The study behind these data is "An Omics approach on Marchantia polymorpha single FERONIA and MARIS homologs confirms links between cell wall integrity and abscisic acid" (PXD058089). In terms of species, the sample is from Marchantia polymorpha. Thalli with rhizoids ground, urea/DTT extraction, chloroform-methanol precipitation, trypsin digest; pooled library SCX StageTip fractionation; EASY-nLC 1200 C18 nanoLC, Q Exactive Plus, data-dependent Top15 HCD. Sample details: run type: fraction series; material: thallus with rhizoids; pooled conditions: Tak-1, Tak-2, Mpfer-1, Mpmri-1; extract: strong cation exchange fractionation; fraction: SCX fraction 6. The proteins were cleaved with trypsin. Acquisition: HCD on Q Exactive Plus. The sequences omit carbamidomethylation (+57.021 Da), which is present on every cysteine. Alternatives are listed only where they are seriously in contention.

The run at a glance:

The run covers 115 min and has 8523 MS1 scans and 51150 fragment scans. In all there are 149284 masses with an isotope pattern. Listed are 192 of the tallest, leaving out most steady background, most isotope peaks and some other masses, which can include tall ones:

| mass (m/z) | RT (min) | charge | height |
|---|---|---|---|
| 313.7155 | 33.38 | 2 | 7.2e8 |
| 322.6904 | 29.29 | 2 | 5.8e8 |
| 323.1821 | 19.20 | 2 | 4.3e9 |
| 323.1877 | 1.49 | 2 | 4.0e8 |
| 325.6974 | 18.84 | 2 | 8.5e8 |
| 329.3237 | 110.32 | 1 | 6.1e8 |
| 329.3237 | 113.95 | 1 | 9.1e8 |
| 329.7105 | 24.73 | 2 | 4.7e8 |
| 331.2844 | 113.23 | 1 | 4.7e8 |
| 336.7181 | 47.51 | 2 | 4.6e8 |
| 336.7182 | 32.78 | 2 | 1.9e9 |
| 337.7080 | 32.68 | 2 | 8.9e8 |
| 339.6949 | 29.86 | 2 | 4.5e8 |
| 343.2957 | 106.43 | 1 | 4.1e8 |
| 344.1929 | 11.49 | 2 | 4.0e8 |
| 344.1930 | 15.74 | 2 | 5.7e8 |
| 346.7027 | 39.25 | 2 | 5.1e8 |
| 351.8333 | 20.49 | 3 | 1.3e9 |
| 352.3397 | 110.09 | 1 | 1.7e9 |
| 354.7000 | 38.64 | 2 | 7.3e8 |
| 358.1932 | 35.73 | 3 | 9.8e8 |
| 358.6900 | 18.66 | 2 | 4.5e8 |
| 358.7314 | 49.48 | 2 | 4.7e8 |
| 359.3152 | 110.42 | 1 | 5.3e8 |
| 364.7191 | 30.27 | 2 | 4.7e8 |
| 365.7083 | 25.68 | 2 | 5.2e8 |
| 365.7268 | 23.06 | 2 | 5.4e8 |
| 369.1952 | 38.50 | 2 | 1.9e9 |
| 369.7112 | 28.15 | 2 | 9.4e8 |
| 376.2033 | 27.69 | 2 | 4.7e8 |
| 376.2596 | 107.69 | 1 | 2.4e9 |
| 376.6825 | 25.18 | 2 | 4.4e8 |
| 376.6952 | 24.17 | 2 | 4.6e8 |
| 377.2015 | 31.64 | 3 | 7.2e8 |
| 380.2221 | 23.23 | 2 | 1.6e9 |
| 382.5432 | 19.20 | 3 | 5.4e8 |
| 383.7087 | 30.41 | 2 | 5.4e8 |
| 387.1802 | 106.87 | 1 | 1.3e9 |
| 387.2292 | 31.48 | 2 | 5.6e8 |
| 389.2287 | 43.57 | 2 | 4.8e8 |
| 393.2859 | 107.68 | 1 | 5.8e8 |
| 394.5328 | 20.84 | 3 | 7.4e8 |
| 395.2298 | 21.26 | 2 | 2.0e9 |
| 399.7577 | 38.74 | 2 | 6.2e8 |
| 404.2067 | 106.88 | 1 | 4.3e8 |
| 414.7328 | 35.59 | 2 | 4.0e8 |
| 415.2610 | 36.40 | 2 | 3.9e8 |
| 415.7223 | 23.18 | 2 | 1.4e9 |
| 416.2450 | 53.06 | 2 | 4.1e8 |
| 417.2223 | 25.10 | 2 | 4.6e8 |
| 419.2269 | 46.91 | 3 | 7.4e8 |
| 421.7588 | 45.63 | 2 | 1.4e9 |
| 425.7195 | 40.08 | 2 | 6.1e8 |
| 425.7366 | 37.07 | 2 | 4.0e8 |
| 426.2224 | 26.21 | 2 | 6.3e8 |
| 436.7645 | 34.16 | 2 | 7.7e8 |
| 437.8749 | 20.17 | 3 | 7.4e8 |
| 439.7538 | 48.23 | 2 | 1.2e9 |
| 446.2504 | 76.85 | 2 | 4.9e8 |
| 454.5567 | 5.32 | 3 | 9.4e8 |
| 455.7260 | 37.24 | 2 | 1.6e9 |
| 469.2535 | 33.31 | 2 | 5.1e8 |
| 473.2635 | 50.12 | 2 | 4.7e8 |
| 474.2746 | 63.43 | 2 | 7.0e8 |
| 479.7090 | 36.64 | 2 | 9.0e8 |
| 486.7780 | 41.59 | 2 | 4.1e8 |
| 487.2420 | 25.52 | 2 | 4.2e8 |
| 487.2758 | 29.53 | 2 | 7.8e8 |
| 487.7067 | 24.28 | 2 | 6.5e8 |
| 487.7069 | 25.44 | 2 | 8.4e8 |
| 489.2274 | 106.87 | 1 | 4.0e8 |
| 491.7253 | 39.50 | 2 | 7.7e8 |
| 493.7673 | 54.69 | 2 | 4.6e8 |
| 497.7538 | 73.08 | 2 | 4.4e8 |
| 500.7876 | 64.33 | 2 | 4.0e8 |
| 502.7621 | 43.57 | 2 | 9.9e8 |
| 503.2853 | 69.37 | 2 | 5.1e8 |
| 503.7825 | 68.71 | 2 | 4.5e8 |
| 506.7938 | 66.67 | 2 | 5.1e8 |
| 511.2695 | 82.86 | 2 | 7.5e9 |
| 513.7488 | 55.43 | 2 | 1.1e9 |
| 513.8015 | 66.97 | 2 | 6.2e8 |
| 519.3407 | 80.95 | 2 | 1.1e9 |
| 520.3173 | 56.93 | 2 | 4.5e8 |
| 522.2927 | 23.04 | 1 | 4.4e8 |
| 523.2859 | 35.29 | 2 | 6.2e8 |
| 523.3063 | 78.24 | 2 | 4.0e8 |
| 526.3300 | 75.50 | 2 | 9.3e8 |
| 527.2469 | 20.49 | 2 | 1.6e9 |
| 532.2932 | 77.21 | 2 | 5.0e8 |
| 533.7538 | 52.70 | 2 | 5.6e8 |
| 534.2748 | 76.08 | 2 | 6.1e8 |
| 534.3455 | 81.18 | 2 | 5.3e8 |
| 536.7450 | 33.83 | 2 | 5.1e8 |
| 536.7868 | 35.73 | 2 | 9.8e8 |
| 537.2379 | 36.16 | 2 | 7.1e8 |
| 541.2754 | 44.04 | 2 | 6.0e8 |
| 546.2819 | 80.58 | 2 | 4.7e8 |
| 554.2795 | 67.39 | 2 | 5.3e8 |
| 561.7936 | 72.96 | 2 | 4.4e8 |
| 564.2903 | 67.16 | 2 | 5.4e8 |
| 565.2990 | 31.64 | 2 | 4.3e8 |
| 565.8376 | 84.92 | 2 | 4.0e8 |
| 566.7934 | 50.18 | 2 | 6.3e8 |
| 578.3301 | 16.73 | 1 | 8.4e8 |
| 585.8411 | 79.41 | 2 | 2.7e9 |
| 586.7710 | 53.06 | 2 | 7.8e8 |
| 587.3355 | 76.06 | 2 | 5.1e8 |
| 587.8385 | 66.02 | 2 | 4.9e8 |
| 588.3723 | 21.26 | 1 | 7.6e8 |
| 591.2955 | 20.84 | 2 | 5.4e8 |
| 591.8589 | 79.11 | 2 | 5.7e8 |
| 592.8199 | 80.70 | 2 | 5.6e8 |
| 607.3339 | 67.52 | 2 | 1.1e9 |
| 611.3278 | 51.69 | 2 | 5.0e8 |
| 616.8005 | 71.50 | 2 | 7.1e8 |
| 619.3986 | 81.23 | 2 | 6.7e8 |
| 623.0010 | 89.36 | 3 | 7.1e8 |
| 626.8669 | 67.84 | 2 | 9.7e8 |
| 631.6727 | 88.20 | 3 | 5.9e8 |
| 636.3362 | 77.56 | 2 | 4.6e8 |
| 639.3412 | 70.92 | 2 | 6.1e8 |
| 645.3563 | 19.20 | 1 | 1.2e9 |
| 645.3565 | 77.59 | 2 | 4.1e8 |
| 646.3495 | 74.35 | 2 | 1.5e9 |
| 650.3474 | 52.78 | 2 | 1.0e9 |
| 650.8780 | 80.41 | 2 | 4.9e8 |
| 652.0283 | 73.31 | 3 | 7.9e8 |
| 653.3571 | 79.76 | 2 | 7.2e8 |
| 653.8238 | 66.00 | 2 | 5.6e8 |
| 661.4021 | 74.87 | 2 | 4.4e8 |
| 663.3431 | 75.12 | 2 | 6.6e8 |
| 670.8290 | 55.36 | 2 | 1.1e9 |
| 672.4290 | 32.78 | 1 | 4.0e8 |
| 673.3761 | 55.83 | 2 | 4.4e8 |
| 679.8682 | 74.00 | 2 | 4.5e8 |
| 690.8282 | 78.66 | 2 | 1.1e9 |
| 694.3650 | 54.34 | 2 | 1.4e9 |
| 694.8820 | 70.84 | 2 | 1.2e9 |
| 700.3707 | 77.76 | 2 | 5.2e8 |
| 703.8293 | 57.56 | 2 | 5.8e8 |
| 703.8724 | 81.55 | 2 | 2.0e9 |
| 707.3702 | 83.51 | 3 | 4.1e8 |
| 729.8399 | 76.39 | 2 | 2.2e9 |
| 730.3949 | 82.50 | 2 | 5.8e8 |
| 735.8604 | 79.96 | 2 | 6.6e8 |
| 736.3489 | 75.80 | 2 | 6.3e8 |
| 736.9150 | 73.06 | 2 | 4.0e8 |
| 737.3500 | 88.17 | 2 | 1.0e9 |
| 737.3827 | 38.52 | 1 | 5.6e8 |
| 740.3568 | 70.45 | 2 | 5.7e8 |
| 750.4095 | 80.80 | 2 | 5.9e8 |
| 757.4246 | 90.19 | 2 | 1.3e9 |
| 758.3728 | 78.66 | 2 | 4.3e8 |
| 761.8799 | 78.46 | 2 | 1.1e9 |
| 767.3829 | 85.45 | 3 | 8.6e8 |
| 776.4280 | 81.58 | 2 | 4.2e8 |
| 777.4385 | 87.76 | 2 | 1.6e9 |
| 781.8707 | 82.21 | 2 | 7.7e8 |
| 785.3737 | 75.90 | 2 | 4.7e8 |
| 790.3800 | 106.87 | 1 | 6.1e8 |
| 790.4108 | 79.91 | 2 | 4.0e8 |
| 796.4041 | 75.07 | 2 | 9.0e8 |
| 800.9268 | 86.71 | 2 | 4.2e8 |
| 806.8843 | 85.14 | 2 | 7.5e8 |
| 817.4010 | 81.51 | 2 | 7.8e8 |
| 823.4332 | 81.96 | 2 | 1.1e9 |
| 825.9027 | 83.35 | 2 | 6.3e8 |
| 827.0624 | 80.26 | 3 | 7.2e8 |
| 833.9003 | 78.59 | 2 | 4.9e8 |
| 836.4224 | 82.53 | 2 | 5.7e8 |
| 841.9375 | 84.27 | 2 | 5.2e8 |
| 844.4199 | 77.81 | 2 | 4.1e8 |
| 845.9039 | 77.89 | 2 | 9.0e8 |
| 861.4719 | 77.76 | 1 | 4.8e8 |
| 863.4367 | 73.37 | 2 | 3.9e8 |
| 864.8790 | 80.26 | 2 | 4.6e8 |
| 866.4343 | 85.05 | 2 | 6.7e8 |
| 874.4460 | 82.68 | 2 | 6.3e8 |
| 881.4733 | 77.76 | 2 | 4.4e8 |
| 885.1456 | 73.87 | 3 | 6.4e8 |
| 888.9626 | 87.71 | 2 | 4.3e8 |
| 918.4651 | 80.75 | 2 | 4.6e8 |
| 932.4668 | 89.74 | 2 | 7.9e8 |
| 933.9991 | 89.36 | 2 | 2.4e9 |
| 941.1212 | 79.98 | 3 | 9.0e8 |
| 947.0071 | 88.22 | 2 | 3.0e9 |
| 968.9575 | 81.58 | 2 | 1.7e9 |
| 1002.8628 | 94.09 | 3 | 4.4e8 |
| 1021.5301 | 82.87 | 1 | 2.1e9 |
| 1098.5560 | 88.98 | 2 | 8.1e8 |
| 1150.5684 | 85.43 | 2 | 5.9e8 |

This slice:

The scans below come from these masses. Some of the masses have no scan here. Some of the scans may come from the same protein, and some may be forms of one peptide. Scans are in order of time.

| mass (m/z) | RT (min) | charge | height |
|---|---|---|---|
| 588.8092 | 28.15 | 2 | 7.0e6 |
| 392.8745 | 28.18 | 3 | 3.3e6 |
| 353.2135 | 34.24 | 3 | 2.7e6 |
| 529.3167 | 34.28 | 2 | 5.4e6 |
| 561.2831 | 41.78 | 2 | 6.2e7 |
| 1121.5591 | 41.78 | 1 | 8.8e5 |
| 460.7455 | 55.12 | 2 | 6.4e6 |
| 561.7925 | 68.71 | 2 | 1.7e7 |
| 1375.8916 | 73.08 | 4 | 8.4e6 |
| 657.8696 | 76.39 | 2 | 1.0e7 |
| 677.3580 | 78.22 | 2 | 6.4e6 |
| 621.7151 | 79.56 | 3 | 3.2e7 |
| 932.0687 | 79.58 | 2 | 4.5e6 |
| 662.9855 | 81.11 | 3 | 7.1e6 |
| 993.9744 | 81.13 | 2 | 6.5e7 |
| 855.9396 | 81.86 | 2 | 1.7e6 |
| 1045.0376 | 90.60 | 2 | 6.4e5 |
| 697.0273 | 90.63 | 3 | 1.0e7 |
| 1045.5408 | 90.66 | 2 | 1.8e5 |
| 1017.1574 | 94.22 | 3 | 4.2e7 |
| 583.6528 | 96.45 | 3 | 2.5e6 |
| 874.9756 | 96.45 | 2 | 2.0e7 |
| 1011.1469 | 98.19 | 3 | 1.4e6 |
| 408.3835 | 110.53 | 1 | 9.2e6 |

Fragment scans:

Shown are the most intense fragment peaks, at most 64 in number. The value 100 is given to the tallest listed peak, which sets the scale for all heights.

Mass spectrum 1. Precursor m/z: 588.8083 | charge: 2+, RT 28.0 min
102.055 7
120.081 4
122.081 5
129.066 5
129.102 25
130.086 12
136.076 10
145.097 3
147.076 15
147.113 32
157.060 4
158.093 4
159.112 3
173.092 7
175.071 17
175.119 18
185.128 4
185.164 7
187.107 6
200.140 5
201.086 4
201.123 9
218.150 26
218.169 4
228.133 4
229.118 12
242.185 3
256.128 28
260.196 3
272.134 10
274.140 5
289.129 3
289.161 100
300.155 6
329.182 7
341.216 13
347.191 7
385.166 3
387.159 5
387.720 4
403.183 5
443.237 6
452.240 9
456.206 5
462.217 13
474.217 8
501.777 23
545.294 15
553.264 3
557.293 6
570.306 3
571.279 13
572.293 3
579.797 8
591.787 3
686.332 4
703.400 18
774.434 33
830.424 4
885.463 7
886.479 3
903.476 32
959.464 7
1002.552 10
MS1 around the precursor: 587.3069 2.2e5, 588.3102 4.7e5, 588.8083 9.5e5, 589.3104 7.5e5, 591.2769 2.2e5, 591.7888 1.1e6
Interpretation: SSVEALKDEAK
Estimated confidence: near certain
Alternative assignments: none found
Ion assignments:
102.055 7 immonium E
120.081 4 ?
122.081 5 ?
129.066 5 ?
129.102 25 y1-H2O
130.086 12 y1-NH3
136.076 10 ?
145.097 3 ?
147.076 15 a2
147.113 32 y1
157.060 4 b2-H2O
158.093 4 ?
159.112 3 internal-SV-CO
173.092 7 internal-EA-CO
175.071 17 b2
175.119 18 ?
185.128 4 internal-AL
185.164 7 ?
187.107 6 internal-SV
200.140 5 y2-H2O
201.086 4 internal-EA
201.123 9 y2-NH3
218.150 26 y2
218.169 4 ?
228.133 4 ?
229.118 12 internal-VE
242.185 3 internal-LK
256.128 28 b3-H2O
260.196 3 ?
272.134 10 ?
274.140 5 b3
289.129 3 ?
289.161 100 ?
300.155 6 internal-VEA
329.182 7 y3-H2O
341.216 13 ?
347.191 7 y3
385.166 3 b4-H2O
387.159 5 ?
387.720 4 y7^2
403.183 5 b4
443.237 6 y8-H2O^2
452.240 9 y8^2
456.206 5 b5-H2O
462.217 13 y4
474.217 8 b5
501.777 23 y9^2
545.294 15 y10^2
553.264 3 ?
557.293 6 ?
570.306 3 ?
571.279 13 ?
572.293 3 ?
579.797 8 precursor-H2O^2
591.787 3 ?
686.332 4 ?
703.400 18 y6
774.434 33 y7
830.424 4 b8
885.463 7 y8-H2O
886.479 3 ?
903.476 32 y8
959.464 7 b9
1002.552 10 y9

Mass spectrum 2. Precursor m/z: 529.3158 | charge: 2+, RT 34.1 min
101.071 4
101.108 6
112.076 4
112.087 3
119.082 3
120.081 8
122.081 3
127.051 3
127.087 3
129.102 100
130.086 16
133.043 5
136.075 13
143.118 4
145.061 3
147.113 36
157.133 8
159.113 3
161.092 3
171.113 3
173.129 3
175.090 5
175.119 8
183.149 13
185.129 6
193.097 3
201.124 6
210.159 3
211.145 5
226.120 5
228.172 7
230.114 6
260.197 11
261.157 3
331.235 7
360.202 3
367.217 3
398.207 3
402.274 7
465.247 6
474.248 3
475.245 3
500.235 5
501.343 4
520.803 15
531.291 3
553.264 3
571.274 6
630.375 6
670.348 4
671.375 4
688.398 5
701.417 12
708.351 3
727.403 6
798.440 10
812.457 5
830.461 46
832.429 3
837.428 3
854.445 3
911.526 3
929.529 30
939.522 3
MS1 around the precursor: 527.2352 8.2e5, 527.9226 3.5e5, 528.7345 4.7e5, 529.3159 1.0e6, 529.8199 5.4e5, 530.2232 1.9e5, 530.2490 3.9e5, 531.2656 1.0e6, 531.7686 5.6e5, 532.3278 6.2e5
Interpretation: KVEAEVAALK
Estimated confidence: near certain
Alternative assignments: none found
Ion assignments:
101.071 4 ?
101.108 6 a1
112.076 4 ?
112.087 3 ?
119.082 3 ?
120.081 8 ?
122.081 3 ?
127.051 3 ?
127.087 3 ?
129.102 100 y1-H2O
130.086 16 y1-NH3
133.043 5 ?
136.075 13 ?
143.118 4 internal-VA-CO
145.061 3 ?
147.113 36 y1
157.133 8 internal-AL-CO
159.113 3 ?
161.092 3 ?
171.113 3 internal-VA
173.129 3 ?
175.090 5 ?
175.119 8 ?
183.149 13 ?
185.129 6 internal-AL
193.097 3 ?
201.124 6 ?
210.159 3 b2-H2O
211.145 5 b2-NH3
226.120 5 ?
228.172 7 b2
230.114 6 ?
260.197 11 y2
261.157 3 ?
331.235 7 y3
360.202 3 ?
367.217 3 ?
398.207 3 ?
402.274 7 y4
465.247 6 ?
474.248 3 ?
475.245 3 ?
500.235 5 ?
501.343 4 y5
520.803 15 precursor-NH3^2
531.291 3 ?
553.264 3 ?
571.274 6 ?
630.375 6 y6
670.348 4 ?
671.375 4 ?
688.398 5 ?
701.417 12 y7
708.351 3 ?
727.403 6 b7
798.440 10 b8
812.457 5 y8-H2O
830.461 46 y8
832.429 3 ?
837.428 3 ?
854.445 3 ?
911.526 3 b9
929.529 30 y9
939.522 3 ?

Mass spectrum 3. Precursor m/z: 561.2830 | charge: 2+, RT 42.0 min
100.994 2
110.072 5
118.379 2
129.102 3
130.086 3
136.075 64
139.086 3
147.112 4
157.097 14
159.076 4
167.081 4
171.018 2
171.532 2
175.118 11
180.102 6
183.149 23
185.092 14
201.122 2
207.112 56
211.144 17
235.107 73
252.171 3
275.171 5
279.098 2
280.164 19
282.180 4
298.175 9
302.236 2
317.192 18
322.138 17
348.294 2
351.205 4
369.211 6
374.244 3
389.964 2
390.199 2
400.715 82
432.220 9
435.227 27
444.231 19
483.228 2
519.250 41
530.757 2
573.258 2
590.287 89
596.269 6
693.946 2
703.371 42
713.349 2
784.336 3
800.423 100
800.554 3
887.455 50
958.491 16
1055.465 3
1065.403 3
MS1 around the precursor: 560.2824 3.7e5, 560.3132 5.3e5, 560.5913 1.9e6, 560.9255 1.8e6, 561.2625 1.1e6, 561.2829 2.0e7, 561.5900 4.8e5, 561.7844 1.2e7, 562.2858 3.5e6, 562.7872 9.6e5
Interpretation: YASPLASDAAR
Estimated confidence: near certain
Alternative assignments: none found
Ion assignments:
100.994 2 ?
110.072 5 ?
118.379 2 ?
129.102 3 ?
130.086 3 ?
136.075 64 immonium Y
139.086 3 ?
147.112 4 ?
157.097 14 internal-SP-CO
159.076 4 internal-AS
167.081 4 internal-SP-H2O
171.018 2 ?
171.532 2 ?
175.118 11 y1
180.102 6 ?
183.149 23 internal-PL-CO
185.092 14 internal-SP
201.122 2 ?
207.112 56 a2
211.144 17 internal-PL
235.107 73 b2
252.171 3 ?
275.171 5 ?
279.098 2 ?
280.164 19 internal-SPL-H2O
282.180 4 internal-PLA
298.175 9 internal-SPL
302.236 2 ?
317.192 18 y3
322.138 17 b3
348.294 2 ?
351.205 4 ?
369.211 6 internal-ASPL
374.244 3 ?
389.964 2 ?
390.199 2 ?
400.715 82 y8^2
432.220 9 y4
435.227 27 y9-H2O^2
444.231 19 y9^2
483.228 2 ?
519.250 41 y5
530.757 2 ?
573.258 2 y6-NH3
590.287 89 y6
596.269 6 ?
693.946 2 ?
703.371 42 y7
713.349 2 ?
784.336 3 ?
800.423 100 y8
800.554 3 ?
887.455 50 y9
958.491 16 y10
1055.465 3 ?
1065.403 3 ?

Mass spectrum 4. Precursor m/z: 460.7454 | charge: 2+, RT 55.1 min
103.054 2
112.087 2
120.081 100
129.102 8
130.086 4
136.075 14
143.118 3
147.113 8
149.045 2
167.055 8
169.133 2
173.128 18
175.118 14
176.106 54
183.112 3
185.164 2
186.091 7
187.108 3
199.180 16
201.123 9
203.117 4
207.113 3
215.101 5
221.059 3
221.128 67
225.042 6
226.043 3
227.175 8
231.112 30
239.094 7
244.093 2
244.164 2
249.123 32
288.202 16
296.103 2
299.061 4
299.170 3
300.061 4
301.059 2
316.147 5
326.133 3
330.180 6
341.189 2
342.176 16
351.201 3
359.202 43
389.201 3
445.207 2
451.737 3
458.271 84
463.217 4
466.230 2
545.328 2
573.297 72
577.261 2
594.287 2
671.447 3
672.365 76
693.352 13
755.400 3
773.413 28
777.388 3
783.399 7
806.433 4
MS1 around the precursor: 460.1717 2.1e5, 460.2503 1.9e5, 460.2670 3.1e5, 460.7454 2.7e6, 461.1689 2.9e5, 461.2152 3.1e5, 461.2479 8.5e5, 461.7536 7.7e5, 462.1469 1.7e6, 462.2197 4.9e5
Interpretation: FTVDVPSR
Estimated confidence: near certain
Alternative assignments: none found
Ion assignments:
103.054 2 ?
112.087 2 immonium R-NH3
120.081 100 immonium F
129.102 8 ?
130.086 4 ?
136.075 14 ?
143.118 3 ?
147.113 8 ?
149.045 2 ?
167.055 8 ?
169.133 2 ?
173.128 18 internal-TV-CO
175.118 14 y1
176.106 54 ?
183.112 3 internal-TV-H2O
185.164 2 ?
186.091 7 ?
187.108 3 internal-VD-CO
199.180 16 ?
201.123 9 internal-TV
203.117 4 ?
207.113 3 ?
215.101 5 internal-VD
221.059 3 ?
221.128 67 a2
225.042 6 ?
226.043 3 ?
227.175 8 ?
231.112 30 b2-H2O
239.094 7 ?
244.093 2 ?
244.164 2 ?
249.123 32 b2
288.202 16 ?
296.103 2 ?
299.061 4 ?
299.170 3 ?
300.061 4 ?
301.059 2 ?
316.147 5 internal-TVD
326.133 3 ?
330.180 6 b3-H2O
341.189 2 y3-H2O
342.176 16 y3-NH3
351.201 3 ?
359.202 43 y3
389.201 3 ?
445.207 2 b4-H2O
451.737 3 precursor-H2O^2
458.271 84 y4
463.217 4 b4
466.230 2 ?
545.328 2 ?
573.297 72 y5
577.261 2 ?
594.287 2 ?
671.447 3 ?
672.365 76 y6
693.352 13 ?
755.400 3 y7-H2O
773.413 28 y7
777.388 3 ?
783.399 7 ?
806.433 4 ?

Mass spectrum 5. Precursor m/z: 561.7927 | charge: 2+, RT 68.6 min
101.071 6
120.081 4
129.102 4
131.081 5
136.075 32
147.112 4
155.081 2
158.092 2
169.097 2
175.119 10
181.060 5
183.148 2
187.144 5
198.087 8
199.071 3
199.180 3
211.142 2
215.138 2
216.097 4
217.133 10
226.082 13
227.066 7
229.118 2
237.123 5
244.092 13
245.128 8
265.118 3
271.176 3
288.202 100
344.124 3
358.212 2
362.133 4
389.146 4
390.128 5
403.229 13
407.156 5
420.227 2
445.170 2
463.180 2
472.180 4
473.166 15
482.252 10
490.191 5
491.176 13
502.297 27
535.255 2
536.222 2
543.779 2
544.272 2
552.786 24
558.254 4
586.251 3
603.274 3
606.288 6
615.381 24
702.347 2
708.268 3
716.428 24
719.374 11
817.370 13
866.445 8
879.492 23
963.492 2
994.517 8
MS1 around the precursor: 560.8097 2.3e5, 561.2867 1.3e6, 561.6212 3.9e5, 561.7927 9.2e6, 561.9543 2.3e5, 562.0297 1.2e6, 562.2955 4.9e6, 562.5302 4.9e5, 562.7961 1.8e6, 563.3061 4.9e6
Interpretation: QDYTIVDIR
Estimated confidence: near certain
Alternative assignments: none found
Ion assignments:
101.071 6 a1
120.081 4 ?
129.102 4 ?
131.081 5 ?
136.075 32 immonium Y
147.112 4 ?
155.081 2 ?
158.092 2 y1-NH3
169.097 2 ?
175.119 10 y1
181.060 5 ?
183.148 2 ?
187.144 5 internal-TI-CO
198.087 8 ?
199.071 3 ?
199.180 3 ?
211.142 2 ?
215.138 2 internal-TI
216.097 4 a2
217.133 10 ?
226.082 13 b2-H2O
227.066 7 b2-NH3
229.118 2 internal-DI
237.123 5 internal-YT-CO
244.092 13 b2
245.128 8 ?
265.118 3 internal-YT
271.176 3 y2-NH3
288.202 100 y2
344.124 3 ?
358.212 2 ?
362.133 4 ?
389.146 4 b3-H2O
390.128 5 b3-NH3
403.229 13 y3
407.156 5 b3
420.227 2 ?
445.170 2 ?
463.180 2 ?
472.180 4 ?
473.166 15 ?
482.252 10 ?
490.191 5 b4-H2O
491.176 13 b4-NH3
502.297 27 y4
535.255 2 ?
536.222 2 ?
543.779 2 ?
544.272 2 ?
552.786 24 precursor-H2O^2
558.254 4 ?
586.251 3 ?
603.274 3 b5-H2O
606.288 6 ?
615.381 24 y5
702.347 2 b6-H2O
708.268 3 ?
716.428 24 y6
719.374 11 ?
817.370 13 b7-H2O
866.445 8 ?
879.492 23 y7
963.492 2 ?
994.517 8 y8

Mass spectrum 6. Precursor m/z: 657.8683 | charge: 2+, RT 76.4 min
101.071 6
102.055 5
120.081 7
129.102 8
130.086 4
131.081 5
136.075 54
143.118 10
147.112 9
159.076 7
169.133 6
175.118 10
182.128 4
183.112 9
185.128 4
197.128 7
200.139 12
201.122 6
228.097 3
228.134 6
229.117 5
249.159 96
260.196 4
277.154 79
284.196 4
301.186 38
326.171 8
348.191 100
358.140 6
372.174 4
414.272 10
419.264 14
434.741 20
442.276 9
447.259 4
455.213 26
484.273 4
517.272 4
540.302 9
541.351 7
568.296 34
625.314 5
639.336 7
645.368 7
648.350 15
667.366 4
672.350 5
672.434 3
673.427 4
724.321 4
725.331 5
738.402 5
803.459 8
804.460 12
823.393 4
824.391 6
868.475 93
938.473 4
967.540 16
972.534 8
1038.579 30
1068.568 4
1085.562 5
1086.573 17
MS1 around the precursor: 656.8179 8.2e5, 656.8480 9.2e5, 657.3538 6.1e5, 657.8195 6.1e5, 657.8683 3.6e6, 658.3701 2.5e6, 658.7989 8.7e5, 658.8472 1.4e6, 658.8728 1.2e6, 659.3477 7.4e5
Interpretation: YIAVPVEELPGK
Estimated confidence: near certain
Alternative assignments: none found
Ion assignments:
101.071 6 ?
102.055 5 immonium E
120.081 7 ?
129.102 8 y1-H2O
130.086 4 y1-NH3
131.081 5 ?
136.075 54 immonium Y
143.118 10 ?
147.112 9 y1
159.076 7 ?
169.133 6 internal-VP-CO
175.118 10 ?
182.128 4 ?
183.112 9 ?
185.128 4 internal-IA
197.128 7 internal-VP
200.139 12 ?
201.122 6 internal-VE-CO
228.097 3 ?
228.134 6 ?
229.117 5 internal-VE
249.159 96 a2
260.196 4 ?
277.154 79 b2
284.196 4 internal-IAV
301.186 38 y3
326.171 8 internal-PVE
348.191 100 b3
358.140 6 ?
372.174 4 internal-EEL
414.272 10 y4
419.264 14 a4
434.741 20 y8^2
442.276 9 ?
447.259 4 b4
455.213 26 internal-PVEE
484.273 4 y9^2
517.272 4 ?
540.302 9 ?
541.351 7 ?
568.296 34 internal-PVEEL
625.314 5 ?
639.336 7 ?
645.368 7 ?
648.350 15 ?
667.366 4 ?
672.350 5 y6
672.434 3 ?
673.427 4 ?
724.321 4 ?
725.331 5 ?
738.402 5 ?
803.459 8 ?
804.460 12 ?
823.393 4 ?
824.391 6 ?
868.475 93 y8
938.473 4 ?
967.540 16 y9
972.534 8 ?
1038.579 30 y10
1068.568 4 ?
1085.562 5 ?
1086.573 17 ?

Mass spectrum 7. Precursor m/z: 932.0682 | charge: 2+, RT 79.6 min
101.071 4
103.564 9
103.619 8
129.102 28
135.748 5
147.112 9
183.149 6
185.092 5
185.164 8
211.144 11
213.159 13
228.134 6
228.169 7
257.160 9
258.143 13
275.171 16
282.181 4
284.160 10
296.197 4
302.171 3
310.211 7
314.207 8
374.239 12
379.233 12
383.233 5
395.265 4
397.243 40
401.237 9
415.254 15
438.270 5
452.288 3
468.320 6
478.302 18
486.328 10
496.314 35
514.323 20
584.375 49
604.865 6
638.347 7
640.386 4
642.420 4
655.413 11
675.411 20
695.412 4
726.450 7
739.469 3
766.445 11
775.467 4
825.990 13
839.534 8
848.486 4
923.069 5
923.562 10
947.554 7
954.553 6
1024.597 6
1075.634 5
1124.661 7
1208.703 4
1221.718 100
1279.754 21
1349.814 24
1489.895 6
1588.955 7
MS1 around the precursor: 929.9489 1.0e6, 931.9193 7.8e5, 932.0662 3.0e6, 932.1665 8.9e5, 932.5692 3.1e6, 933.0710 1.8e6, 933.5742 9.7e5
Interpretation: VLTTVKPGIDIAAPLVQK
Estimated confidence: near certain
Alternative assignments: none found
Ion assignments:
101.071 4 immonium Q
103.564 9 ?
103.619 8 ?
129.102 28 y1-H2O
135.748 5 ?
147.112 9 y1
183.149 6 internal-PL-CO
185.092 5 ?
185.164 8 a2
211.144 11 internal-PL
213.159 13 b2
228.134 6 internal-VQ
228.169 7 internal-VK
257.160 9 y2-H2O
258.143 13 y2-NH3
275.171 16 y2
282.181 4 internal-APL
284.160 10 internal-TTV-H2O
296.197 4 b3-H2O
302.171 3 internal-TTV
310.211 7 internal-PLV
314.207 8 b3
374.239 12 y3
379.233 12 ?
383.233 5 ?
395.265 4 ?
397.243 40 b4-H2O
401.237 9 ?
415.254 15 b4
438.270 5 internal-PLVQ
452.288 3 ?
468.320 6 ?
478.302 18 ?
486.328 10 a5
496.314 35 b5-H2O
514.323 20 b5
584.375 49 y5
604.865 6 b12^2
638.347 7 ?
640.386 4 b13^2
642.420 4 b6
655.413 11 y6
675.411 20 y13^2
695.412 4 ?
726.450 7 y7
739.469 3 b7
766.445 11 ?
775.467 4 y15^2
825.990 13 y16^2
839.534 8 y8
848.486 4 ?
923.069 5 precursor-H2O^2
923.562 10 precursor-NH3^2
947.554 7 ?
954.553 6 y9
1024.597 6 b10
1075.634 5 ?
1124.661 7 y11
1208.703 4 ?
1221.718 100 y12
1279.754 21 b13
1349.814 24 y13
1489.895 6 b15
1588.955 7 b16

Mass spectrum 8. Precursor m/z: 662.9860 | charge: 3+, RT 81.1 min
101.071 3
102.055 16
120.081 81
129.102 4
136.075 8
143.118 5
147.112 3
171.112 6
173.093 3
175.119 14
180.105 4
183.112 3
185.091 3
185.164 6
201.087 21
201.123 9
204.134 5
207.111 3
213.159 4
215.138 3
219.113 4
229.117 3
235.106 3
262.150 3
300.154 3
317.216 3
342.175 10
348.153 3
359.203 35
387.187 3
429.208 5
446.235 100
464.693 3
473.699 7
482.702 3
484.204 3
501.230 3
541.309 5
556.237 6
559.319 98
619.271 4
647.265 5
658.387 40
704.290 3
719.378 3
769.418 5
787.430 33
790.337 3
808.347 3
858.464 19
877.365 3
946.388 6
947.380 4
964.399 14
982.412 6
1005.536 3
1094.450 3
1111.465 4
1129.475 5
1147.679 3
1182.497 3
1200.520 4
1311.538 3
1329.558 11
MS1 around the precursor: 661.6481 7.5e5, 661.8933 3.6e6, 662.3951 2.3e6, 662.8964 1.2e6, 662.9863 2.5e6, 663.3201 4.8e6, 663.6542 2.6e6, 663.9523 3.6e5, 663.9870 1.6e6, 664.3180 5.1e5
Interpretation: LGTDNYGSSSFAEVLSPSR
Estimated confidence: near certain
Alternative assignments: none found
Ion assignments:
101.071 3 ?
102.055 16 immonium E
120.081 81 immonium F
129.102 4 ?
136.075 8 immonium Y
143.118 5 a2
147.112 3 ?
171.112 6 b2
173.093 3 internal-AE-CO
175.119 14 y1
180.105 4 y3^2
183.112 3 internal-LS-H2O
185.091 3 internal-SP
185.164 6 internal-VL-CO
201.087 21 internal-AE
201.123 9 internal-LS
204.134 5 ?
207.111 3 internal-SF-CO
213.159 4 internal-VL
215.138 3 ?
219.113 4 internal-FA
229.117 3 internal-EV
235.106 3 internal-SF
262.150 3 y2
300.154 3 internal-AEV
317.216 3 ?
342.175 10 y3-NH3
348.153 3 internal-FAE
359.203 35 y3
387.187 3 b4
429.208 5 y4-NH3
446.235 100 y4
464.693 3 ?
473.699 7 ?
482.702 3 ?
484.204 3 b5-NH3
501.230 3 b5
541.309 5 y5-H2O
556.237 6 ?
559.319 98 y5
619.271 4 ?
647.265 5 b6-NH3
658.387 40 y6
704.290 3 b7-NH3
719.378 3 ?
769.418 5 y7-H2O
787.430 33 y7
790.337 3 b8-H2O
808.347 3 b8
858.464 19 y8
877.365 3 b9-H2O
946.388 6 ?
947.380 4 ?
964.399 14 b10-H2O
982.412 6 b10
1005.536 3 y9
1094.450 3 ?
1111.465 4 b11-H2O
1129.475 5 b11
1147.679 3 ?
1182.497 3 b12-H2O
1200.520 4 b12
1311.538 3 b13-H2O
1329.558 11 b13

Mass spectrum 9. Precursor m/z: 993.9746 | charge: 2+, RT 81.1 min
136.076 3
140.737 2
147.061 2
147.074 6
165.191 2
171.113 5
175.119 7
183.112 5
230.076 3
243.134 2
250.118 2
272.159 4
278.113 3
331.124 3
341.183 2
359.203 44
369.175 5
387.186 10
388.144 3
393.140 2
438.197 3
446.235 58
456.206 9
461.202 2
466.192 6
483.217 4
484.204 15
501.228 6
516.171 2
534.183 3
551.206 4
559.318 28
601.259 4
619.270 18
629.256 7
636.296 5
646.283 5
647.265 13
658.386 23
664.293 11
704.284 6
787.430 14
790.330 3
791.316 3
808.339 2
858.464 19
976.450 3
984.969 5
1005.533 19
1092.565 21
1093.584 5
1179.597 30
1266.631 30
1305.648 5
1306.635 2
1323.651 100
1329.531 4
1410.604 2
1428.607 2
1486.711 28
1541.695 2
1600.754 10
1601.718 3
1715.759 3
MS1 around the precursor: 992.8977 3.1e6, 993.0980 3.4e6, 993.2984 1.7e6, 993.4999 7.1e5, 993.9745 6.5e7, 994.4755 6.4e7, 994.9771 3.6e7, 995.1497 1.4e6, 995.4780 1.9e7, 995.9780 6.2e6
The same neutral mass as scan 8, at another charge and at about the same time. The peaks in common include that scan's y1, y3, y4, y5, y6, y7, y8 and y9.
Interpretation: LGTDNYGSSSFAEVLSPSR
Estimated confidence: near certain
Alternative assignments: none found
Ion assignments:
136.076 3 immonium Y
140.737 2 ?
147.061 2 ?
147.074 6 ?
165.191 2 ?
171.113 5 b2
175.119 7 y1
183.112 5 ?
230.076 3 internal-DN
243.134 2 ?
250.118 2 internal-NY-CO
272.159 4 b3
278.113 3 internal-NY
331.124 3 internal-TDN
341.183 2 ?
359.203 44 y3
369.175 5 b4-H2O
387.186 10 b4
388.144 3 internal-GTDN
393.140 2 internal-DNY
438.197 3 ?
446.235 58 y4
456.206 9 ?
461.202 2 ?
466.192 6 ?
483.217 4 b5-H2O
484.204 15 b5-NH3
501.228 6 b5
516.171 2 ?
534.183 3 ?
551.206 4 ?
559.318 28 y5
601.259 4 ?
619.270 18 ?
629.256 7 ?
636.296 5 a6
646.283 5 b6-H2O
647.265 13 b6-NH3
658.386 23 y6
664.293 11 b6
704.284 6 b7-NH3
787.430 14 y7
790.330 3 b8-H2O
791.316 3 b8-NH3
808.339 2 b8
858.464 19 y8
976.450 3 ?
984.969 5 precursor-H2O^2
1005.533 19 y9
1092.565 21 y10
1093.584 5 ?
1179.597 30 y11
1266.631 30 y12
1305.648 5 y13-H2O
1306.635 2 y13-NH3
1323.651 100 y13
1329.531 4 ?
1410.604 2 b14-H2O
1428.607 2 ?
1486.711 28 y14
1541.695 2 b15
1600.754 10 y15
1601.718 3 ?
1715.759 3 ?

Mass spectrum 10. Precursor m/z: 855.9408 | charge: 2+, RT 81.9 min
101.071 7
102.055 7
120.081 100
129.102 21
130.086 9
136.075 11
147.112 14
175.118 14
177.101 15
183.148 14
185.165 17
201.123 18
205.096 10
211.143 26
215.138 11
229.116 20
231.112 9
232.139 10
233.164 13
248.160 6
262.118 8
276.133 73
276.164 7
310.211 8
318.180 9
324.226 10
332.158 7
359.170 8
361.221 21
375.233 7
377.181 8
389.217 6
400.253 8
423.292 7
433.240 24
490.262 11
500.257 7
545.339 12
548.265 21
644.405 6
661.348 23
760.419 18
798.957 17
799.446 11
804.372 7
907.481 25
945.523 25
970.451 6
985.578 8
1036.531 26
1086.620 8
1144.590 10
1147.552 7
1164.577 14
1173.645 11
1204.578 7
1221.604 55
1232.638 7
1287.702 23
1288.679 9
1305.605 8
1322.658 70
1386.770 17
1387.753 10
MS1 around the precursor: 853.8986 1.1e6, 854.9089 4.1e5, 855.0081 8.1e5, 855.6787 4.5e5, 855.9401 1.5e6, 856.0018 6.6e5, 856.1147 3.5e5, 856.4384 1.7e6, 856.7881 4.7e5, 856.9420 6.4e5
Interpretation: AGFITGQEFVIDGGATK
Estimated confidence: near certain
Alternative assignments: none found
Ion assignments:
101.071 7 a2
102.055 7 immonium E
120.081 100 immonium F
129.102 21 y1-H2O
130.086 9 y1-NH3
136.075 11 ?
147.112 14 y1
175.118 14 ?
177.101 15 internal-GF-CO
183.148 14 ?
185.165 17 ?
201.123 18 internal-ID-CO
205.096 10 internal-GF
211.143 26 ?
215.138 11 internal-IT
229.116 20 internal-ID
231.112 9 ?
232.139 10 ?
233.164 13 ?
248.160 6 y2
262.118 8 ?
276.133 73 b3
276.164 7 ?
310.211 8 ?
318.180 9 internal-GFI
324.226 10 ?
332.158 7 ?
359.170 8 ?
361.221 21 a4
375.233 7 ?
377.181 8 ?
389.217 6 b4
400.253 8 ?
423.292 7 ?
433.240 24 y5
490.262 11 b5
500.257 7 ?
545.339 12 ?
548.265 21 y6
644.405 6 ?
661.348 23 y7
760.419 18 y8
798.957 17 ?
799.446 11 ?
804.372 7 ?
907.481 25 y9
945.523 25 ?
970.451 6 ?
985.578 8 ?
1036.531 26 y10
1086.620 8 ?
1144.590 10 ?
1147.552 7 y11-NH3
1164.577 14 y11
1173.645 11 ?
1204.578 7 y12-NH3
1221.604 55 y12
1232.638 7 ?
1287.702 23 ?
1288.679 9 ?
1305.605 8 ?
1322.658 70 y13
1386.770 17 ?
1387.753 10 ?
Probable second peptide in the scan: IPIVNSTNQVVGIVTR/2 at m/z 855.50, with y1 175.118, b2 211.143, y2 276.164, b3 324.226, y3 375.233, b4 423.292, y5 545.339, y6 644.405, y9 985.578, y10 1086.620, y12 1287.702, y13 1386.770

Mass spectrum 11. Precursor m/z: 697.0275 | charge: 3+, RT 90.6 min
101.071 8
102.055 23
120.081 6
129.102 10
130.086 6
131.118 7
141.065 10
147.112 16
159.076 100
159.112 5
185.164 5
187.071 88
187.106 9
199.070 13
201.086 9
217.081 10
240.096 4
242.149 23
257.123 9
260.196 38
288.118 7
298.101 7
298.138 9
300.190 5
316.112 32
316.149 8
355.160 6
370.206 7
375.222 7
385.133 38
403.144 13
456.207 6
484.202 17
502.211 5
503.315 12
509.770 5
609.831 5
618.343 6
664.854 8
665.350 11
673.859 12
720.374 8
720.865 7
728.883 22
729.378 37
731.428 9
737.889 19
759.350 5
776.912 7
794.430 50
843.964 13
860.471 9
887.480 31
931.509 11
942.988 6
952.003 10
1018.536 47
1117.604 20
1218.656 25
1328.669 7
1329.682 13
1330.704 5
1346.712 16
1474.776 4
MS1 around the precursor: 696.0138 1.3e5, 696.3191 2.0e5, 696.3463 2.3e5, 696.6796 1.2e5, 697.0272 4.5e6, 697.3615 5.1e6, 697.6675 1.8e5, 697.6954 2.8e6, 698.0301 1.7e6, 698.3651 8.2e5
Interpretation: DAESVIQQTVSAELDKDLK
Estimated confidence: near certain
Alternative assignments: none found
Ion assignments:
101.071 8 immonium Q
102.055 23 immonium E
120.081 6 ?
129.102 10 y1-H2O
130.086 6 y1-NH3
131.118 7 ?
141.065 10 ?
147.112 16 y1
159.076 100 a2
159.112 5 internal-SV-CO
185.164 5 ?
187.071 88 b2
187.106 9 internal-SV
199.070 13 internal-ES-H2O
201.086 9 internal-AE
217.081 10 internal-ES
240.096 4 ?
242.149 23 internal-IQ
257.123 9 internal-QQ
260.196 38 y2
288.118 7 a3
298.101 7 b3-H2O
298.138 9 internal-ESV-H2O
300.190 5 internal-SVI
316.112 32 b3
316.149 8 internal-ESV
355.160 6 ?
370.206 7 internal-IQQ
375.222 7 y3
385.133 38 b4-H2O
403.144 13 b4
456.207 6 ?
484.202 17 b5-H2O
502.211 5 b5
503.315 12 y4
509.770 5 y9^2
609.831 5 y11^2
618.343 6 y5
664.854 8 y12-H2O^2
665.350 11 y12-NH3^2
673.859 12 y12^2
720.374 8 ?
720.865 7 ?
728.883 22 y13-H2O^2
729.378 37 y13-NH3^2
731.428 9 y6
737.889 19 y13^2
759.350 5 ?
776.912 7 ?
794.430 50 y14^2
843.964 13 y15^2
860.471 9 y7
887.480 31 y16^2
931.509 11 y8
942.988 6 y17-H2O^2
952.003 10 y17^2
1018.536 47 y9
1117.604 20 y10
1218.656 25 y11
1328.669 7 ?
1329.682 13 y12-NH3
1330.704 5 ?
1346.712 16 y12
1474.776 4 y13

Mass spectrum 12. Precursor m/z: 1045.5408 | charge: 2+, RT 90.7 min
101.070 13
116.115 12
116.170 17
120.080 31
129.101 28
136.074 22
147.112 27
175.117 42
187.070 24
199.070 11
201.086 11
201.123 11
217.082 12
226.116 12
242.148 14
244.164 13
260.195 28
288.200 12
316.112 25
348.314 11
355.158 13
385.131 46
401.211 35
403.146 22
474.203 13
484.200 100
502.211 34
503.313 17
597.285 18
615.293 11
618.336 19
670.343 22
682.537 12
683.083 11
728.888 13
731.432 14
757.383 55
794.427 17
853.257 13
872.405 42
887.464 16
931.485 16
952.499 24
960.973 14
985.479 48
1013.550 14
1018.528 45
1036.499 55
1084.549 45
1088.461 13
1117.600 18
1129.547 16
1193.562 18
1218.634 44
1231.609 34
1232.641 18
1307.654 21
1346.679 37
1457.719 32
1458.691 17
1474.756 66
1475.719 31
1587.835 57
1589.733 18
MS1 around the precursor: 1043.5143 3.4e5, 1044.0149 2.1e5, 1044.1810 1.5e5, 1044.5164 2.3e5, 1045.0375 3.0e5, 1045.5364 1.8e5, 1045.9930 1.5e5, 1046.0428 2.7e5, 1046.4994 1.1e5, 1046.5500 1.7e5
Interpretation: DAESVIQQTVSAELDKDLK with an M+1 precursor
Estimated confidence: near certain
Alternative assignments: none found
Ion assignments:
101.070 13 immonium Q
116.115 12 ?
116.170 17 ?
120.080 31 ?
129.101 28 y1-H2O
136.074 22 ?
147.112 27 y1
175.117 42 ?
187.070 24 b2
199.070 11 ?
201.086 11 ?
201.123 11 ?
217.082 12 ?
226.116 12 ?
242.148 14 ?
244.164 13 ?
260.195 28 y2
288.200 12 ?
316.112 25 b3
348.314 11 ?
355.158 13 ?
385.131 46 b4-H2O
401.211 35 ?
403.146 22 b4
474.203 13 ?
484.200 100 b5-H2O
502.211 34 b5
503.313 17 y4
597.285 18 b6-H2O
615.293 11 b6
618.336 19 y5
670.343 22 ?
682.537 12 ?
683.083 11 ?
728.888 13 y13-H2O^2
731.432 14 y6
757.383 55 ?
794.427 17 y14^2
853.257 13 ?
872.405 42 ?
887.464 16 y16^2
931.485 16 y8
952.499 24 ?
960.973 14 ?
985.479 48 ?
1013.550 14 ?
1018.528 45 y9
1036.499 55 precursor-NH3^2
1084.549 45 ?
1088.461 13 ?
1117.600 18 y10
1129.547 16 ?
1193.562 18 ?
1218.634 44 y11
1231.609 34 ?
1232.641 18 ?
1307.654 21 ?
1346.679 37 y12
1457.719 32 y13-NH3
1458.691 17 ?
1474.756 66 y13
1475.719 31 ?
1587.835 57 y14
1589.733 18 ?

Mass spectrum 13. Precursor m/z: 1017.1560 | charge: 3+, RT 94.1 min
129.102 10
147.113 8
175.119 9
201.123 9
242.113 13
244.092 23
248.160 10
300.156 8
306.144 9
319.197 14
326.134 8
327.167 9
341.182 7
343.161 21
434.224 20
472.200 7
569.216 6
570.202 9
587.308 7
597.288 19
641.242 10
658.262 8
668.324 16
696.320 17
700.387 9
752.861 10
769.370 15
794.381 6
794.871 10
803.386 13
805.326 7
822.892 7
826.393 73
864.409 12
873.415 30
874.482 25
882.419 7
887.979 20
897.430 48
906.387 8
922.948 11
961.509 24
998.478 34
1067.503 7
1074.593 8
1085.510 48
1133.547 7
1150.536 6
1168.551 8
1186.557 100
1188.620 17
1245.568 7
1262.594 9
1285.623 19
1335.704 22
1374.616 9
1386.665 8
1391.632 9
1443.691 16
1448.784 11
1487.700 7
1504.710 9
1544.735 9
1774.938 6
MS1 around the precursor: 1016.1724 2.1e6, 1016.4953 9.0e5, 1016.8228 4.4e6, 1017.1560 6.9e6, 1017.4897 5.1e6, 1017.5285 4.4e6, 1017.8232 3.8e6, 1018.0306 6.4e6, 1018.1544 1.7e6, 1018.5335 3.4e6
Interpretation: QDVEDAFTKVEEITGTVTSTAGTAYDATK with an M+1 precursor
Estimated confidence: near certain
Alternative assignments: none found
Ion assignments:
129.102 10 y1-H2O
147.113 8 y1
175.119 9 ?
201.123 9 internal-TV
242.113 13 ?
244.092 23 b2
248.160 10 y2
300.156 8 ?
306.144 9 ?
319.197 14 y3
326.134 8 b3-NH3
327.167 9 ?
341.182 7 ?
343.161 21 b3
434.224 20 y4
472.200 7 b4
569.216 6 b5-H2O
570.202 9 b5-NH3
587.308 7 ?
597.288 19 y5
641.242 10 b6-NH3
658.262 8 b6
668.324 16 y6
696.320 17 b12^2
700.387 9 ?
752.861 10 b13^2
769.370 15 y7
794.381 6 b14-H2O^2
794.871 10 b14-NH3^2
803.386 13 b14^2
805.326 7 ?
822.892 7 b15-H2O^2
826.393 73 y8
864.409 12 ?
873.415 30 b16-H2O^2
874.482 25 ?
882.419 7 b16^2
887.979 20 ?
897.430 48 y9
906.387 8 b8
922.948 11 b17-H2O^2
961.509 24 ?
998.478 34 y10
1067.503 7 y11-H2O
1074.593 8 ?
1085.510 48 y11
1133.547 7 b10
1150.536 6 ?
1168.551 8 y12-H2O
1186.557 100 y12
1188.620 17 ?
1245.568 7 b11-NH3
1262.594 9 b11
1285.623 19 y13
1335.704 22 ?
1374.616 9 b12-NH3
1386.665 8 y14
1391.632 9 b12
1443.691 16 y15
1448.784 11 ?
1487.700 7 b13-NH3
1504.710 9 b13
1544.735 9 y16
1774.938 6 ?

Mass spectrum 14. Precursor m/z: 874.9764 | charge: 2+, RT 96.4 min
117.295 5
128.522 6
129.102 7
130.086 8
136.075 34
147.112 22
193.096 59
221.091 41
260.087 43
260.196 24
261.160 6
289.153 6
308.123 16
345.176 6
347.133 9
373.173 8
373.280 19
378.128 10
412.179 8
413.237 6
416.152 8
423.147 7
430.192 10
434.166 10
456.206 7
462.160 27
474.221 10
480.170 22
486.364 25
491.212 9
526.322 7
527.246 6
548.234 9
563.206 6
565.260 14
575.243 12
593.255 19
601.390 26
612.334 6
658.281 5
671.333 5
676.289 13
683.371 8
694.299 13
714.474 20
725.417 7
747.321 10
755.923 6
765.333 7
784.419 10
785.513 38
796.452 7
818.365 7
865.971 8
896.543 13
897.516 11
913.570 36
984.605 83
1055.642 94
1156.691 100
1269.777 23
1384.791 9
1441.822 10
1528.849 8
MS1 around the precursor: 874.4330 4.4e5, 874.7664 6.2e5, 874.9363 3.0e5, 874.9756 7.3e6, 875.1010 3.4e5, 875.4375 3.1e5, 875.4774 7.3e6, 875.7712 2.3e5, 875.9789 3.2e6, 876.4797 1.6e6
Interpretation: GYSGDLTAAQALDLLLK
Estimated confidence: near certain
Alternative assignments: none found
Ion assignments:
117.295 5 ?
128.522 6 ?
129.102 7 y1-H2O
130.086 8 y1-NH3
136.075 34 immonium Y
147.112 22 y1
193.096 59 a2
221.091 41 b2
260.087 43 internal-SGD
260.196 24 y2
261.160 6 ?
289.153 6 ?
308.123 16 b3
345.176 6 ?
347.133 9 b4-H2O
373.173 8 internal-SGDL
373.280 19 y3
378.128 10 ?
412.179 8 ?
413.237 6 internal-ALDL
416.152 8 ?
423.147 7 internal-YSGD
430.192 10 ?
434.166 10 ?
456.206 7 ?
462.160 27 b5-H2O
474.221 10 ?
480.170 22 b5
486.364 25 y4
491.212 9 ?
526.322 7 ?
527.246 6 ?
548.234 9 ?
563.206 6 ?
565.260 14 a6
575.243 12 b6-H2O
593.255 19 b6
601.390 26 y5
612.334 6 ?
658.281 5 ?
671.333 5 ?
676.289 13 b7-H2O
683.371 8 ?
694.299 13 b7
714.474 20 y6
725.417 7 ?
747.321 10 b8-H2O
755.923 6 y15-H2O^2
765.333 7 b8
784.419 10 ?
785.513 38 y7
796.452 7 ?
818.365 7 b9-H2O
865.971 8 precursor-H2O^2
896.543 13 y8-NH3
897.516 11 ?
913.570 36 y8
984.605 83 y9
1055.642 94 y10
1156.691 100 y11
1269.777 23 y12
1384.791 9 y13
1441.822 10 y14
1528.849 8 y15

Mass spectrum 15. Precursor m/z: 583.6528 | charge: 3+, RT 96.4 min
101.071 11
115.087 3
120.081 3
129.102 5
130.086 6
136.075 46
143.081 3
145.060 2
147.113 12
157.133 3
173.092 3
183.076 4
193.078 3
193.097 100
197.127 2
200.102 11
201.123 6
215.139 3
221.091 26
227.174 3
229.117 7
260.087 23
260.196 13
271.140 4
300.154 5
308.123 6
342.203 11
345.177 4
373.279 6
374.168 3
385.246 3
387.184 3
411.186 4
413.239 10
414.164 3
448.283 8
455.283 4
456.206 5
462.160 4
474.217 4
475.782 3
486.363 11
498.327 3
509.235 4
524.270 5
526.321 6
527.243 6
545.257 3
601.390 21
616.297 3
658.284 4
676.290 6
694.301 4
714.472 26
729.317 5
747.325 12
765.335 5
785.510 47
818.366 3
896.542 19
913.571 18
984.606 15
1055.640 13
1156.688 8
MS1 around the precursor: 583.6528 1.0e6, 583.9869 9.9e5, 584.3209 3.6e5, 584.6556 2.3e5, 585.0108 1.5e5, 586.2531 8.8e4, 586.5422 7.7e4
The same neutral mass as scan 14, at another charge and at about the same time. Recurring here: scan 14's y4, y5, y6, y7, y8, y9, y10 and y11.
Interpretation: GYSGDLTAAQALDLLLK
Estimated confidence: near certain
Alternative assignments: none found
Ion assignments:
101.071 11 immonium Q
115.087 3 internal-AA-CO
120.081 3 ?
129.102 5 y1-H2O
130.086 6 y1-NH3
136.075 46 immonium Y
143.081 3 internal-AA
145.060 2 internal-SG
147.113 12 y1
157.133 3 ?
173.092 3 internal-TA
183.076 4 ?
193.078 3 ?
193.097 100 a2
197.127 2 internal-LT-H2O
200.102 11 internal-AQ
201.123 6 internal-DL-CO
215.139 3 internal-LT
221.091 26 b2
227.174 3 internal-LL
229.117 7 internal-DL
260.087 23 internal-SGD
260.196 13 y2
271.140 4 internal-AAQ
300.154 5 internal-ALD
308.123 6 b3
342.203 11 internal-LDL
345.177 4 ?
373.279 6 y3
374.168 3 ?
385.246 3 ?
387.184 3 internal-GDLT
411.186 4 ?
413.239 10 internal-ALDL
414.164 3 ?
448.283 8 y8-H2O^2
455.283 4 internal-LDLL
456.206 5 ?
462.160 4 b5-H2O
474.217 4 ?
475.782 3 ?
486.363 11 y4
498.327 3 ?
509.235 4 ?
524.270 5 ?
526.321 6 ?
527.243 6 ?
545.257 3 ?
601.390 21 y5
616.297 3 ?
658.284 4 ?
676.290 6 b7-H2O
694.301 4 b7
714.472 26 y6
729.317 5 ?
747.325 12 b8-H2O
765.335 5 b8
785.510 47 y7
818.366 3 b9-H2O
896.542 19 y8-NH3
913.571 18 y8
984.606 15 y9
1055.640 13 y10
1156.688 8 y11

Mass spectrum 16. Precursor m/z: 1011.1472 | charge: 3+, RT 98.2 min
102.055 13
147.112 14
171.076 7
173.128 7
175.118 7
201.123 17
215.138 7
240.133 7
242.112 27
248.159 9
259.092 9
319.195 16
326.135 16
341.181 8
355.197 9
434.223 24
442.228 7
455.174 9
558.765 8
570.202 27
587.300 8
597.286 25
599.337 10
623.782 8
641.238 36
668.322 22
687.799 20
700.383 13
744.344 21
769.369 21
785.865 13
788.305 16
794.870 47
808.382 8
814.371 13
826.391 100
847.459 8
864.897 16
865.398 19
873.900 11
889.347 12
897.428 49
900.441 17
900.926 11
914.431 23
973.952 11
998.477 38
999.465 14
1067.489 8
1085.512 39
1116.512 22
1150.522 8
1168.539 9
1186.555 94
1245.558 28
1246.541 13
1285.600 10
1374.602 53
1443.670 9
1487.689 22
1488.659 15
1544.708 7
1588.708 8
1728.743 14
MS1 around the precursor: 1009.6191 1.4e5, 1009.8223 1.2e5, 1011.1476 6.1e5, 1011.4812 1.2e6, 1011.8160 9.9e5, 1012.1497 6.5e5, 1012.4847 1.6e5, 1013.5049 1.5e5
Interpretation: (pyro)-QDVEDAFTKVEEITGTVTSTAGTAYDATK
Estimated confidence: near certain
Alternative assignments: none found
Ion assignments:
102.055 13 immonium E
147.112 14 y1
171.076 7 ?
173.128 7 internal-TV-CO
175.118 7 ?
201.123 17 internal-TV
215.138 7 internal-IT
240.133 7 ?
242.112 27 ?
248.159 9 y2
259.092 9 internal-EE
319.195 16 y3
326.135 16 b3
341.181 8 ?
355.197 9 ?
434.223 24 y4
442.228 7 ?
455.174 9 b4
558.765 8 b10^2
570.202 27 b5
587.300 8 ?
597.286 25 y5
599.337 10 ?
623.782 8 ?
641.238 36 b6
668.322 22 y6
687.799 20 b12^2
700.383 13 ?
744.344 21 b13^2
769.369 21 y7
785.865 13 b14-H2O^2
788.305 16 b7
794.870 47 b14^2
808.382 8 y8-H2O
814.371 13 b15-H2O^2
826.391 100 y8
847.459 8 ?
864.897 16 b16-H2O^2
865.398 19 b16-NH3^2
873.900 11 b16^2
889.347 12 b8
897.428 49 y9
900.441 17 ?
900.926 11 ?
914.431 23 b17-H2O^2
973.952 11 b18^2
998.477 38 y10
999.465 14 y20-NH3^2
1067.489 8 y11-H2O
1085.512 39 y11
1116.512 22 b10
1150.522 8 ?
1168.539 9 y12-H2O
1186.555 94 y12
1245.558 28 b11
1246.541 13 ?
1285.600 10 ?
1374.602 53 b12
1443.670 9 y15
1487.689 22 b13
1488.659 15 ?
1544.708 7 ?
1588.708 8 b14
1728.743 14 ?

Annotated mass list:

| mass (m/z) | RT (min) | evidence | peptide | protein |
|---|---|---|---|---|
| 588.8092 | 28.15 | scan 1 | SSVEALKDEAK | Peroxidase (A0A176VKJ0) |
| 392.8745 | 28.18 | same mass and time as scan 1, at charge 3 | SSVEALKDEAK | Peroxidase (A0A176VKJ0) |
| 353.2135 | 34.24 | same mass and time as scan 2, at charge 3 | KVEAEVAALK | Rhodanese domain-containing protein (A0AAF6BM43) |
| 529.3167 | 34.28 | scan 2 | KVEAEVAALK | Rhodanese domain-containing protein (A0AAF6BM43) |
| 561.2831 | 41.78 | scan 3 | YASPLASDAAR | Rhodanese domain-containing protein (A0AAF6BM43) |
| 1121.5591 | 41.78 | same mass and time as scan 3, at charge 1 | YASPLASDAAR | Rhodanese domain-containing protein (A0AAF6BM43) |
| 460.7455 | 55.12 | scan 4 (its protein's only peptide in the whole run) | FTVDVPSR | Laccase (A0AAF6B2W0) (rests on one peptide) |
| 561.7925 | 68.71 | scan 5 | QDYTIVDIR | Rhodanese domain-containing protein (A0AAF6BM43) |
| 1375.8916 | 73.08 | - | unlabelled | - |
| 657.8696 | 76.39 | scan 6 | YIAVPVEELPGK | Rhodanese domain-containing protein (A0AAF6BM43) |
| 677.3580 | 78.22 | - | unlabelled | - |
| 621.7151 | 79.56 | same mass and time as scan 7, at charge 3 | VLTTVKPGIDIAAPLVQK | Rhodanese domain-containing protein (A0AAF6BM43) |
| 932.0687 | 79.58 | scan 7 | VLTTVKPGIDIAAPLVQK | Rhodanese domain-containing protein (A0AAF6BM43) |
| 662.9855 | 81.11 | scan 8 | LGTDNYGSSSFAEVLSPSR | Rhodanese domain-containing protein (A0AAF6BM43) |
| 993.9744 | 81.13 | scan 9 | LGTDNYGSSSFAEVLSPSR | Rhodanese domain-containing protein (A0AAF6BM43) |
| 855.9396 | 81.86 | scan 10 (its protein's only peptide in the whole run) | AGFITGQEFVIDGGATK | Uncharacterized protein (A0AAF6BGE6) (rests on one peptide) |
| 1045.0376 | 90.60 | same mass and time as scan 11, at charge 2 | DAESVIQQTVSAELDKDLK | Peroxidase (A0A176VKJ0) |
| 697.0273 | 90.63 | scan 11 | DAESVIQQTVSAELDKDLK | Peroxidase (A0A176VKJ0) |
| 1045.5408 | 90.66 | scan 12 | DAESVIQQTVSAELDKDLK with an M+1 precursor | Peroxidase (A0A176VKJ0) |
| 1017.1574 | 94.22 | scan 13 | QDVEDAFTKVEEITGTVTSTAGTAYDATK with an M+1 precursor | Rhodanese domain-containing protein (A0AAF6BM43) |
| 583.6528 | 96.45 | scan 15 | GYSGDLTAAQALDLLLK | Rhodanese domain-containing protein (A0AAF6BM43) |
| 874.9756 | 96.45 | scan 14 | GYSGDLTAAQALDLLLK | Rhodanese domain-containing protein (A0AAF6BM43) |
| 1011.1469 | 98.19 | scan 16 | (pyro)-QDVEDAFTKVEEITGTVTSTAGTAYDATK | Rhodanese domain-containing protein (A0AAF6BM43) |
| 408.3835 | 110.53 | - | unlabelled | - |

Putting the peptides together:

- Scans 1, 11 and 12: 2 peptides of Peroxidase (AXG93_4698s1150, A0A176VKJ0). These scans cover residues 38-56 and 279-289 of its 321 residues.
- Scans 2, 3, 5, 6, 7, 8, 9, 13, 14, 15 and 16: 8 peptides of Rhodanese domain-containing protein (Mp_6g00590, A0AAF6BM43). These scans cover residues 83-111, 117-134, 142-152, 232-257, 278-289, 299-308 and 364-382 of its 404 residues.